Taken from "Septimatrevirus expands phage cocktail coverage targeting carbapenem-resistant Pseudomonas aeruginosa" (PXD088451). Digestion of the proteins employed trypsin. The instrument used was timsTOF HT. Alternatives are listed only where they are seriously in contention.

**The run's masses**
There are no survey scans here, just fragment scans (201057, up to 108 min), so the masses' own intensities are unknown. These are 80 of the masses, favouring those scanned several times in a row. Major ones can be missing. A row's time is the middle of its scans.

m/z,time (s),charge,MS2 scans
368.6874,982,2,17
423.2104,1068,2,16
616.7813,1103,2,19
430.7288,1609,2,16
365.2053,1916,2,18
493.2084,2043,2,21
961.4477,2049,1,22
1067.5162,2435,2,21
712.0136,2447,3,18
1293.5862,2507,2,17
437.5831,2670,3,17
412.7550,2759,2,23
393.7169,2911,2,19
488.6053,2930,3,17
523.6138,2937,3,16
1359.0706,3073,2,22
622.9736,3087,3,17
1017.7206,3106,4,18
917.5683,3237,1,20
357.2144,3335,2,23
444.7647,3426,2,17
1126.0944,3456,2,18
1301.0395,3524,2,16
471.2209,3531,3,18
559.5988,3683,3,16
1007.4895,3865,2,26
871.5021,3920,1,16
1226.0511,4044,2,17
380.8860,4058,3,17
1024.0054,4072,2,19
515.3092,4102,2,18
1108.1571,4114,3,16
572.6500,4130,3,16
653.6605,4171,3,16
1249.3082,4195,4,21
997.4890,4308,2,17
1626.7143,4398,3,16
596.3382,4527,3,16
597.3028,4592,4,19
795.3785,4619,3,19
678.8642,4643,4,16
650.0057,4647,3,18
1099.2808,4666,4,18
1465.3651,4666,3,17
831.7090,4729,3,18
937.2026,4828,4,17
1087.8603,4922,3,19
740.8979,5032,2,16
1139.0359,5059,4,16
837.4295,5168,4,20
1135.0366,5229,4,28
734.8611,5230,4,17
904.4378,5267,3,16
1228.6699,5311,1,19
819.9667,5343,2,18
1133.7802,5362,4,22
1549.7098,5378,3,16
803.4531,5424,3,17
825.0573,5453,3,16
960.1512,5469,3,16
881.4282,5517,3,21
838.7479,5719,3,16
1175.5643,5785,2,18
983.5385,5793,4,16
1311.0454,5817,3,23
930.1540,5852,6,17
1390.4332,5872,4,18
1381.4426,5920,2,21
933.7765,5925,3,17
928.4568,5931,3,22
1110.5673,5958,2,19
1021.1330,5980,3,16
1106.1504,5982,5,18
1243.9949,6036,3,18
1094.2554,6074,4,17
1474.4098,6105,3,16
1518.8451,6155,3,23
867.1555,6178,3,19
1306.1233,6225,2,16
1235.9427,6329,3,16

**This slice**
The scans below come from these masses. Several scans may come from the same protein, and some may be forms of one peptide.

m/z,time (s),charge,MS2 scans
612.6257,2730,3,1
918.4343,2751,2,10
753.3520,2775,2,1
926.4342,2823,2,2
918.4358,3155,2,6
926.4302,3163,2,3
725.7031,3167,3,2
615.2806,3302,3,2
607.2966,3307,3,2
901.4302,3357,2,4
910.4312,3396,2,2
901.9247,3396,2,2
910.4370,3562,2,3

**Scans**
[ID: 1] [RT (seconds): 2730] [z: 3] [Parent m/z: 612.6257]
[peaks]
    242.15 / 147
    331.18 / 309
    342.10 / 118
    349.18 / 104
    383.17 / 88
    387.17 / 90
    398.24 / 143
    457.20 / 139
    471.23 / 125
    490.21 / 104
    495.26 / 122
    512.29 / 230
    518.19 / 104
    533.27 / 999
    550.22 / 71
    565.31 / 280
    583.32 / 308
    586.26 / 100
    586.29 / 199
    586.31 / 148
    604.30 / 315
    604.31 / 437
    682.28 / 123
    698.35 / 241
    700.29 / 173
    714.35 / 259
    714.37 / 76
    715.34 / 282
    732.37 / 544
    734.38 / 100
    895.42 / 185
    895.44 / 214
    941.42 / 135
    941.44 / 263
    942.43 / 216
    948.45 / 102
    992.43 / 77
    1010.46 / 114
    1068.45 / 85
First choice: IQVGNADQDYQAPSW(ox)K - 0.70
Protein: Tail fiber protein (A0AB39AI84, Pseudomonas phage Baskent_P2_ICU), if the peptide is right
Matched peaks: b2 at 242.15, y2-H2O at 331.18, y2 at 349.18, internal-PSW(ox) at 387.17, b4 at 398.24, b5-NH3 at 495.26, b5 at 512.29, y4 at 533.27, b6-H2O at 565.31, b6 at 583.32, y5-H2O at 586.31, y5 at 604.31, b7 at 698.35, y6-H2O at 714.35, y6-NH3 at 715.34, y6 at 732.37, y7 at 895.44, b9 at 941.42, y8 at 1010.46

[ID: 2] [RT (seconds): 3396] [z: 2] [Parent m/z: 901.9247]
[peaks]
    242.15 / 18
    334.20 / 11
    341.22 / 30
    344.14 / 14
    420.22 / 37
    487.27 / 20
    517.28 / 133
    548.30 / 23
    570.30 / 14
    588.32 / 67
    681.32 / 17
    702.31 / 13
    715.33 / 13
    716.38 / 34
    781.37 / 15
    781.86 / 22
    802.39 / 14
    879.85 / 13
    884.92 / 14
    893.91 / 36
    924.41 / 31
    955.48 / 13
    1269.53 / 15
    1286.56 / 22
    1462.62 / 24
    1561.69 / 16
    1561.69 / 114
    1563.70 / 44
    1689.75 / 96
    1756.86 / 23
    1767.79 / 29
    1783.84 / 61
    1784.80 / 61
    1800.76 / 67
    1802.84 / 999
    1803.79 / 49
First choice: IQVGN(-nh3)ADQDYQAPSWK - 0.60; IQVGNADQ(-nh3)DYQAPSWK - 0.10
These differ only in where the modification sits.
Protein: Tail fiber protein (A0AB39AI84, Pseudomonas phage Baskent_P2_ICU), if the peptide is right
Matched peaks, assuming the first: b2 at 242.15, b3 at 341.22, y3 at 420.22, y4 at 517.28, y5-H2O at 570.30, y5 at 588.32, b7 at 681.32, y6 at 716.38, b9 at 924.41, b12-NH3 at 1269.53, b12 at 1286.56, y13 at 1462.62, y14 at 1561.69, y15 at 1689.75, p at 1802.84

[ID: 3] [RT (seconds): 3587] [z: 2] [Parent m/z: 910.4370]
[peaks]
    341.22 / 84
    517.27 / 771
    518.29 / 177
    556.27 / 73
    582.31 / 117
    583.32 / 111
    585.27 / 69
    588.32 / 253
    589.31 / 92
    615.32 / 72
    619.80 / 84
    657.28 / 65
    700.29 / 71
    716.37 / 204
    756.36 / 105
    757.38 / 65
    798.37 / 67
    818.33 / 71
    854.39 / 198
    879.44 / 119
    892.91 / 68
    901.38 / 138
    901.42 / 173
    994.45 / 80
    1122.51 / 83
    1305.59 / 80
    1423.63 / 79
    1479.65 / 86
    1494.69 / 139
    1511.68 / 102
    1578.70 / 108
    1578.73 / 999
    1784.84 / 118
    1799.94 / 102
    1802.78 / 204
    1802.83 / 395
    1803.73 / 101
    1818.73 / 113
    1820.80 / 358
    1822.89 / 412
First choice: IQVGNADQDYQAPSWK - 0.99
Protein: Tail fiber protein (A0AB39AI84, Pseudomonas phage Baskent_P2_ICU)
Matched peaks: b3 at 341.22, y4 at 517.27, b6 at 583.32, y5 at 588.32, y6 at 716.37, y7 at 879.44, p-H2O(2+) at 901.42, y8 at 994.45, y9 at 1122.51, y13 at 1479.65, y14 at 1578.73

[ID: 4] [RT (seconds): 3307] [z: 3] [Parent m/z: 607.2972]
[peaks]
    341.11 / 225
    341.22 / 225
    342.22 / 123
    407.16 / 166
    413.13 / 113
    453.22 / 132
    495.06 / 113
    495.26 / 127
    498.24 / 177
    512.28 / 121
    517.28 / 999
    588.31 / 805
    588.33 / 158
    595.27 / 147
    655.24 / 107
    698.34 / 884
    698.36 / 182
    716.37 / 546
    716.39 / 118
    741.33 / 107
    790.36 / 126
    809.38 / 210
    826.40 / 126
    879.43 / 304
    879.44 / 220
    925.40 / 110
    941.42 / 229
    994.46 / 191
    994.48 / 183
Same neutral mass as scan 3, in a different charge state, but 5 min earlier. The peaks in common include scan 3's b3, y4, y5, y6, y7 and y8.
First choice: IQVGNADQDYQAPSWK - 0.99
Protein: Tail fiber protein (A0AB39AI84, Pseudomonas phage Baskent_P2_ICU)
Matched peaks: b3 at 341.22, internal-QDY at 407.16, b5-NH3 at 495.26, b5 at 512.28, y4 at 517.28, y5 at 588.31, b7 at 698.34, y6-H2O at 698.36, y6 at 716.37, b8-NH3 at 809.38, b8 at 826.40, y7 at 879.43, b9 at 941.42, y8 at 994.46

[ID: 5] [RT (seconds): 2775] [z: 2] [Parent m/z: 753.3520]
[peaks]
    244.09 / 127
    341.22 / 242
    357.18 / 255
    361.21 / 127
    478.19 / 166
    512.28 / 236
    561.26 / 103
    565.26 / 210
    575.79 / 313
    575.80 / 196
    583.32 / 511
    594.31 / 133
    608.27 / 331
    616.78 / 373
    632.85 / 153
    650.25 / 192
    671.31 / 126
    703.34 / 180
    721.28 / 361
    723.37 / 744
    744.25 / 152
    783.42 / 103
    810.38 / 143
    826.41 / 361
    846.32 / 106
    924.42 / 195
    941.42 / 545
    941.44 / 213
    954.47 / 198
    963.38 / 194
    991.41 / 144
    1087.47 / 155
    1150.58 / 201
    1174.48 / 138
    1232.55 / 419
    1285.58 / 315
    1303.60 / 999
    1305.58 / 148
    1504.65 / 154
Relative to scan 3, this peptide measures about 314.17 Da lighter. Shared peaks include that scan's b3 and b6. Shifted by that mass: that scan's y7 to 565.26 (y5 here).
First choice: IQVGNADQDYQAPS - 0.99
Protein: Tail fiber protein (A0AB39AI84, Pseudomonas phage Baskent_P2_ICU)
Matched peaks: internal-DQ at 244.09, b3 at 341.22, internal-DYQA at 478.19, b5 at 512.28, y5 at 565.26, b6 at 583.32, b8 at 826.41, b9-NH3 at 924.42, b9 at 941.42, b10-NH3 at 1087.47, b11 at 1232.55, b12-H2O at 1285.58, b12 at 1303.60

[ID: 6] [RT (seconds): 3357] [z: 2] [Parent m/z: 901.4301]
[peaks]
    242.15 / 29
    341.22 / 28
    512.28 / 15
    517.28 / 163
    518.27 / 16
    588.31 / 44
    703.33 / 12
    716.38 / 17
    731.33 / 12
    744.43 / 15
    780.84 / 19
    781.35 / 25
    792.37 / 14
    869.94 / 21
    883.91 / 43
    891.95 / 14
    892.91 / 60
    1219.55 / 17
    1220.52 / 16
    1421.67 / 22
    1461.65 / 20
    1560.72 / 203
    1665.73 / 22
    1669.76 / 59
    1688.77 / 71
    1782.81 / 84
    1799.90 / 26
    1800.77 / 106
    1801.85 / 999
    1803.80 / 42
First choice: IQVGNAD(-h2o)QDYQAPSWK - 0.45; IQVGNADQD(-h2o)YQAPSWK - 0.45
These differ only in where the modification sits.
Protein: Tail fiber protein (A0AB39AI84, Pseudomonas phage Baskent_P2_ICU)
Matched peaks, assuming the first: b2 at 242.15, b3 at 341.22, b5 at 512.28, y4 at 517.28, y5 at 588.31, y6 at 716.38, y13(2+) at 731.33, p-NH3(2+) at 892.91, y10 at 1219.55, y13 at 1461.65, y14 at 1560.72, y15 at 1688.77, p at 1801.85

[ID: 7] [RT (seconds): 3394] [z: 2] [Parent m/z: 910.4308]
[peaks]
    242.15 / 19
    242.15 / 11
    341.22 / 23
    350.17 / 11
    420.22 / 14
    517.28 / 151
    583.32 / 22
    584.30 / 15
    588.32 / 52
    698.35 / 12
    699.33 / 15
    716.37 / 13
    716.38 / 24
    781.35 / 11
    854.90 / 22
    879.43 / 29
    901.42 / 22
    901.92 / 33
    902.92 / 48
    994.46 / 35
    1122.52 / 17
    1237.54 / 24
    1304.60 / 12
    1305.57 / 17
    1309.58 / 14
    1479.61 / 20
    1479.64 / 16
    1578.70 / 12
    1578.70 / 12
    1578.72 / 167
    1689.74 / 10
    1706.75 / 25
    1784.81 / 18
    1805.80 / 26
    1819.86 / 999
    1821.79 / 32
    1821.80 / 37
Same precursor as scan 3, but 3 min earlier. Shared peaks include that scan's y4, y5, y6, y7, y8, y9, y13 and y14.
First choice: IQVGNADQDYQAPSWK - 0.99
Protein: Tail fiber protein (A0AB39AI84, Pseudomonas phage Baskent_P2_ICU)
Matched peaks: b2 at 242.15, b3 at 341.22, y3 at 420.22, y4 at 517.28, b6 at 583.32, y5 at 588.32, b7 at 698.35, y6 at 716.37, y14-NH3(2+) at 781.35, y7 at 879.43, p-H2O(2+) at 901.42, p-NH3(2+) at 901.92, y8 at 994.46, y9 at 1122.52, y10 at 1237.54, y13 at 1479.64, y14 at 1578.72, y15-NH3 at 1689.74, y15 at 1706.75, p at 1819.86

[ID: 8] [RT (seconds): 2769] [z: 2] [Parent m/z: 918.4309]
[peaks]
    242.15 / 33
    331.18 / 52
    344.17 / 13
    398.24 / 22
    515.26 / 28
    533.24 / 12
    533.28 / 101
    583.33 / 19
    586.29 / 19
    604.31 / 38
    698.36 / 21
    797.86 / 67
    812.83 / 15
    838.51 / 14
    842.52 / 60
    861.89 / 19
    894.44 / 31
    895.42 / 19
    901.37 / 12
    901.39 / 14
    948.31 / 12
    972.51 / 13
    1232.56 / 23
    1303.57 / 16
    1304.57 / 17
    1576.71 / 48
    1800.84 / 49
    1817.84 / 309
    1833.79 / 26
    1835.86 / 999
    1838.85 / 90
Compared with scan 3, the neutral mass is about 15.99 Da heavier. The peaks in common include scan 3's b6. Moved by the same mass: scan 3's y5 to 604.31, y7 to 895.42.
First choice: IQVGNADQDYQAPSW(ox)K - 0.70; IQVGNADQDYQAP(ox)SWK - 0.05
These differ only in where the modification sits.
Protein: Tail fiber protein (A0AB39AI84, Pseudomonas phage Baskent_P2_ICU), if the peptide is right
Matched peaks, assuming the first: b2 at 242.15, y2-H2O at 331.18, b4 at 398.24, y4-H2O at 515.26, y4 at 533.28, b6 at 583.33, y5-H2O at 586.29, y5 at 604.31, b7 at 698.36, y14(2+) at 797.86, y15(2+) at 861.89, y7 at 895.42, b11 at 1232.56, b12 at 1303.57, b12 iso1 at 1304.57, y14-H2O at 1576.71, p at 1835.86

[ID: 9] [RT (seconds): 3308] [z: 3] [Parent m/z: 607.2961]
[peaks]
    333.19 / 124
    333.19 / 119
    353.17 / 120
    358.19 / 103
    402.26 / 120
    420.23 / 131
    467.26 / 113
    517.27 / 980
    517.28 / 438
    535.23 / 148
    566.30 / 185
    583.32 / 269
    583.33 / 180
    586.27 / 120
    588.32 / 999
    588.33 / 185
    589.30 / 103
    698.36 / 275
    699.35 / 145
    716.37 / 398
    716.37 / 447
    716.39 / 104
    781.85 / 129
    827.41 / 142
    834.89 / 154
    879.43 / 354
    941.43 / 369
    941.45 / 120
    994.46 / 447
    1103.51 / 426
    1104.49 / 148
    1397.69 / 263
The same precursor as scan 4 and at about the same time. Shared peaks include scan 4's b9, y4, y5, y6, y7 and y8.
First choice: IQVGNADQDYQAPSWK - 0.99
Protein: Tail fiber protein (A0AB39AI84, Pseudomonas phage Baskent_P2_ICU)
Matched peaks: y2 at 333.19, y3 at 420.23, y4 at 517.27, b6-NH3 at 566.30, b6 at 583.32, y5 at 588.32, y6-H2O at 698.36, y6-NH3 at 699.35, y6 at 716.37, y7 at 879.43, b9 at 941.43, y8 at 994.46, b10 at 1104.49

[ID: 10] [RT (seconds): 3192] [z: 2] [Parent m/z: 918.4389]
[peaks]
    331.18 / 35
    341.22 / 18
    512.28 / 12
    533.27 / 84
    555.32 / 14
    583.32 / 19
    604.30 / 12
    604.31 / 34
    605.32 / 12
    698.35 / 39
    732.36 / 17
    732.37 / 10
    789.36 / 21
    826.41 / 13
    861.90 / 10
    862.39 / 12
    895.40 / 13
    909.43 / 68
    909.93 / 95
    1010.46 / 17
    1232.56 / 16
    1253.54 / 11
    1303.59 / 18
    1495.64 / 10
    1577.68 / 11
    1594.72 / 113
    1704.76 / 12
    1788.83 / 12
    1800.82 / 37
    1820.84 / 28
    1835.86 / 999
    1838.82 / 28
Against scan 4, this peptide measures about 15.99 Da heavier. Shared peaks include scan 4's b3, b5, b7 and b8. Shifted by that mass: scan 4's y4 to 533.27, y5 to 604.31, y6 to 732.36, y8 to 1010.46.
First choice: IQVGNADQDYQAPSW(ox)K - 0.70; IQVGNADQDYQAP(ox)SWK - 0.05
These differ only in where the modification sits.
Protein: Tail fiber protein (A0AB39AI84, Pseudomonas phage Baskent_P2_ICU), if the peptide is right
Matched peaks, assuming the first: y2-H2O at 331.18, b3 at 341.22, b5 at 512.28, y4 at 533.27, a6 at 555.32, b6 at 583.32, y5 at 604.31, b7 at 698.35, y6 at 732.36, y14-NH3(2+) at 789.36, b8 at 826.41, y15(2+) at 861.90, y15(2+) iso1 at 862.39, p-H2O(2+) at 909.43, p-NH3(2+) at 909.93, y8 at 1010.46, b11 at 1232.56, y10 at 1253.54, b12 at 1303.59, y13 at 1495.64, y14-NH3 at 1577.68, y14 at 1594.72, y15-H2O at 1704.76, p at 1835.86

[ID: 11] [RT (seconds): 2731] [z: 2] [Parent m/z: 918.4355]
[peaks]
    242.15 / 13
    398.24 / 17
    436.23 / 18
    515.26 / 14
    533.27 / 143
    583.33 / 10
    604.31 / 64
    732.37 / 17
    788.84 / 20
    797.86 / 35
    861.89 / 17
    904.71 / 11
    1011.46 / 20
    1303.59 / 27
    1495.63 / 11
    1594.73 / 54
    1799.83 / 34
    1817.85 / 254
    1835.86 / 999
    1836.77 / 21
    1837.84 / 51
Relative to scan 4, this peptide measures about 15.99 Da heavier. Shifted by that mass: that scan's y4 to 533.27, y5 to 604.31, y6 to 732.37.
First choice: IQVGNADQDYQAPSW(ox)K - 0.70
Protein: Tail fiber protein (A0AB39AI84, Pseudomonas phage Baskent_P2_ICU), if the peptide is right
Matched peaks: b2 at 242.15, b4 at 398.24, y3 at 436.23, y4-H2O at 515.26, y4 at 533.27, b6 at 583.33, y5 at 604.31, y6 at 732.37, y14-H2O(2+) at 788.84, y14(2+) at 797.86, y15(2+) at 861.89, b12 at 1303.59, y13 at 1495.63, y14 at 1594.73, p at 1835.86

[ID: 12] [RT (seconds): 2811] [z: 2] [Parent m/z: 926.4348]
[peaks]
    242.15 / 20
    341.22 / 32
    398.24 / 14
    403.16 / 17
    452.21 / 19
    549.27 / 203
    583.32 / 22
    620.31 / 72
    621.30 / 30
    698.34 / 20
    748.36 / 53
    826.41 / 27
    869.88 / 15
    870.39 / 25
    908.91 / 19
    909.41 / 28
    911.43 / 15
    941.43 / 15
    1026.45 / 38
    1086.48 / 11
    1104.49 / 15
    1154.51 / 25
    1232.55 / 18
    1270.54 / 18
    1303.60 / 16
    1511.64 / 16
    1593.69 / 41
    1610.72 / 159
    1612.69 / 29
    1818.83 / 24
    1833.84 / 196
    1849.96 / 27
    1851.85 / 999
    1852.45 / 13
Against scan 4, the neutral mass is about 31.99 Da heavier. The peaks in common include scan 4's b3, b7, b8 and b9. Shifted by that mass: that scan's y4 to 549.27, y5 to 620.31, y6 to 748.36, y7 to 911.43, y8 to 1026.45.
First choice: IQVGNADQDYQAPSW(diox)K - 0.90
Protein: Tail fiber protein (A0AB39AI84, Pseudomonas phage Baskent_P2_ICU)
Matched peaks: b2 at 242.15, b3 at 341.22, b4 at 398.24, internal-PSW(diox) at 403.16, y3 at 452.21, y4 at 549.27, b6 at 583.32, y5 at 620.31, b7 at 698.34, y6 at 748.36, b8 at 826.41, y15(2+) at 869.88, y7 at 911.43, b9 at 941.43, y8 at 1026.45, b10-H2O at 1086.48, b10 at 1104.49, y9 at 1154.51, b11 at 1232.55, b12 at 1303.60, y13 at 1511.64, y14-NH3 at 1593.69, y14 at 1610.72, p at 1851.85

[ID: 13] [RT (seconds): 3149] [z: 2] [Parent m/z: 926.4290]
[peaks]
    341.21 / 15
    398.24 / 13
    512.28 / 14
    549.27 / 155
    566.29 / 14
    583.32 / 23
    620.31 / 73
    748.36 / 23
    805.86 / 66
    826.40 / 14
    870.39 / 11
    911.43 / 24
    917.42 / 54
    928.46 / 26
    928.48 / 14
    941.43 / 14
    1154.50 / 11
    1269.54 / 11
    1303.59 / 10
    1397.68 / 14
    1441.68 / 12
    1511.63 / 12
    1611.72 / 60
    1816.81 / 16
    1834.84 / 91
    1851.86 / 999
Same precursor as scan 12, but 6 min later. Shared peaks include scan 12's b9, b12, y4, y5, y6, y7, y9 and y13.
First choice: IQVGNADQDYQAPSW(diox)K - 0.85
Protein: Tail fiber protein (A0AB39AI84, Pseudomonas phage Baskent_P2_ICU)
Matched peaks: b3 at 341.21, b4 at 398.24, b5 at 512.28, y4 at 549.27, b6-NH3 at 566.29, b6 at 583.32, y5 at 620.31, y6 at 748.36, y14(2+) at 805.86, b8 at 826.40, y7 at 911.43, p-H2O(2+) at 917.42, b9 at 941.43, y9 at 1154.50, y10 at 1269.54, b12 at 1303.59, y13 at 1511.63, p at 1851.86

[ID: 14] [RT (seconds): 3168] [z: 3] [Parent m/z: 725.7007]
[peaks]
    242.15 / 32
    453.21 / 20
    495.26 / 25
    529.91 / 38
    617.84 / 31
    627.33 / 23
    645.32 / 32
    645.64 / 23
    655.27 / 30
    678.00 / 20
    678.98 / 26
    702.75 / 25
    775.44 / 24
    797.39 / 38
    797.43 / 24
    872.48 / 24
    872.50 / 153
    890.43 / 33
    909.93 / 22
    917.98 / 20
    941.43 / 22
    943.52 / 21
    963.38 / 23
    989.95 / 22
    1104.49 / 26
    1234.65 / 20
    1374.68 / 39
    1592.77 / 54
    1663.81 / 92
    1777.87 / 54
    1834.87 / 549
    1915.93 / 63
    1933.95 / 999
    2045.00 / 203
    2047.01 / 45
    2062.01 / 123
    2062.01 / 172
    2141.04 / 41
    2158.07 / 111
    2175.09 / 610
Relative to scan 4, this peptide measures about 355.21 Da heavier. Recurring here: scan 4's b9. Moved by the same mass: scan 4's y4 to 872.50 (y7 here), y5 to 943.52 (y8 here), y7 to 1234.65 (y10 here).
First choice: IQVGNADQDYQAPSWKQVK - 0.99
Protein: Tail fiber protein (A0AB39AI84, Pseudomonas phage Baskent_P2_ICU)
Matched peaks: b2 at 242.15, b5-NH3 at 495.26, y10(2+) at 617.84, internal-PSWKQ at 627.33, y6 at 775.44, y7 at 872.50, b9 at 941.43, y8 at 943.52, b10 at 1104.49, y10 at 1234.65, y13 at 1592.77, y14 at 1663.81, y15 at 1777.87, y16 at 1834.87, y17-H2O at 1915.93, y17 at 1933.95, y18-NH3 at 2045.00, y18 at 2062.01, p at 2175.09

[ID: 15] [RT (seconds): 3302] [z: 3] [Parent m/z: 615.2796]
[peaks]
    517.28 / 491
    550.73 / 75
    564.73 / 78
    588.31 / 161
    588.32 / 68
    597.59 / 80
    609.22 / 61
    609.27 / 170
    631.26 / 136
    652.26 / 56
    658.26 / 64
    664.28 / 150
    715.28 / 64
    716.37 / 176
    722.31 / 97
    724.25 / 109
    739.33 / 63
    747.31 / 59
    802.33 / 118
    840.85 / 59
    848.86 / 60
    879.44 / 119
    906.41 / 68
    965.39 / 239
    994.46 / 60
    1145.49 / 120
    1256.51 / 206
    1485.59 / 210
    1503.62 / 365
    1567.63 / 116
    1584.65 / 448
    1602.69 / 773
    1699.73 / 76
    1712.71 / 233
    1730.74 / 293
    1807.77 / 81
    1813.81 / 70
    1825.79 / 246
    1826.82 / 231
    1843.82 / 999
Against scan 4, the neutral mass is about 23.95 Da heavier. Shared peaks include scan 4's y4, y5, y6, y7 and y8. Moved by the same mass: scan 4's b9 to 965.39.
First choice: IQVGNADQDYQAPSWK, carrying an aluminium ion in place of three protons (+23.958 Da) at an undetermined site - 0.90
Protein: Tail fiber protein (A0AB39AI84, Pseudomonas phage Baskent_P2_ICU)
Matched peaks: y4 at 517.28, y5 at 588.31, p-H2O(3+) at 609.27, y10(2+) at 631.26, y11-NH3(2+) at 658.26, y12-NH3(2+) at 715.28, y6 at 716.37, b7 at 722.31, y7 at 879.44, b9 at 965.39, y8 at 994.46, b11 at 1256.51, y13-H2O at 1485.59, y13 at 1503.62, y14-H2O at 1584.65, y14 at 1602.69, y15-H2O at 1712.71, y15 at 1730.74, p at 1843.82

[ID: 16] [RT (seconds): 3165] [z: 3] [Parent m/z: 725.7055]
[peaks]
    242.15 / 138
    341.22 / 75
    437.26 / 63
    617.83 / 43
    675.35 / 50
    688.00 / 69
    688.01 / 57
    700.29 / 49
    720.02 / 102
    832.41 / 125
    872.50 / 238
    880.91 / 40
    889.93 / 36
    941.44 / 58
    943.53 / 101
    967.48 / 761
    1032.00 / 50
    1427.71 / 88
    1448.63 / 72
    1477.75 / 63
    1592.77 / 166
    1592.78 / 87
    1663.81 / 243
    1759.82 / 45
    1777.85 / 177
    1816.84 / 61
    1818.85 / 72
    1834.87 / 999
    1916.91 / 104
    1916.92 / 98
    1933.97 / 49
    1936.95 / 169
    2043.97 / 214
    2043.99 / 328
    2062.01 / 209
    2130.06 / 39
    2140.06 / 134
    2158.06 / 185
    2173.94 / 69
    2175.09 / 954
Same precursor as scan 14 and at about the same time. The peaks in common include scan 14's y7, y8, y10(2+), y13, y14, y15, y16 and y18.
First choice: IQVGNADQDYQAPSWKQVK - 0.99
Protein: Tail fiber protein (A0AB39AI84, Pseudomonas phage Baskent_P2_ICU)
Matched peaks: b2 at 242.15, b3 at 341.22, y10(2+) at 617.83, y11(2+) at 675.35, p-NH3(3+) at 720.02, y14(2+) at 832.41, y7 at 872.50, y15-NH3(2+) at 880.91, b9 at 941.44, y8 at 943.53, y17(2+) at 967.48, y12 at 1477.75, y13 at 1592.77, y14 at 1663.81, y15-H2O at 1759.82, y15 at 1777.85, y16-H2O at 1816.84, y16 at 1834.87, y17-NH3 at 1916.92, y18-H2O at 2043.99, y18 at 2062.01, p at 2175.09

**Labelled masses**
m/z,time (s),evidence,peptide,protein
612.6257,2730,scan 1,IQVGNADQDYQAPSW(ox)K (uncertain),"Tail fiber protein (A0AB39AI84), if the peptide is right"
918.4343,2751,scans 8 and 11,IQVGNADQDYQAPSW(ox)K (uncertain),"Tail fiber protein (A0AB39AI84), if the peptide is right"
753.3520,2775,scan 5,IQVGNADQDYQAPS,Tail fiber protein (A0AB39AI84)
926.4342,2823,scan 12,IQVGNADQDYQAPSW(diox)K,Tail fiber protein (A0AB39AI84)
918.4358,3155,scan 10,IQVGNADQDYQAPSW(ox)K (uncertain),"Tail fiber protein (A0AB39AI84), if the peptide is right"
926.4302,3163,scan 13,IQVGNADQDYQAPSW(diox)K,Tail fiber protein (A0AB39AI84)
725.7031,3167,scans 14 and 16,IQVGNADQDYQAPSWKQVK,Tail fiber protein (A0AB39AI84)
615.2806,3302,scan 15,IQVGNADQDYQAPSWK + an aluminium ion in place of three protons (+23.958 Da) (site open),Tail fiber protein (A0AB39AI84)
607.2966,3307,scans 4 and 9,IQVGNADQDYQAPSWK,Tail fiber protein (A0AB39AI84)
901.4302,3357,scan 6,IQVGNAD(-h2o)QDYQAPSWK (site uncertain),Tail fiber protein (A0AB39AI84)
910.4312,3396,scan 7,IQVGNADQDYQAPSWK,Tail fiber protein (A0AB39AI84)
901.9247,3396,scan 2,IQVGN(-nh3)ADQDYQAPSWK (uncertain),"Tail fiber protein (A0AB39AI84), if the peptide is right"
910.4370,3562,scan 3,IQVGNADQDYQAPSWK,Tail fiber protein (A0AB39AI84)

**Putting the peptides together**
- Scans 3, 4, 5, 6, 7, 9, 12, 13, 14, 15 and 16: 3 peptides of Tail fiber protein (A0AB39AI84, Pseudomonas phage Baskent_P2_ICU). These scans cover residues 338-356 of its 964 residues. Scans 1, 2, 8, 10 and 11 may belong here too.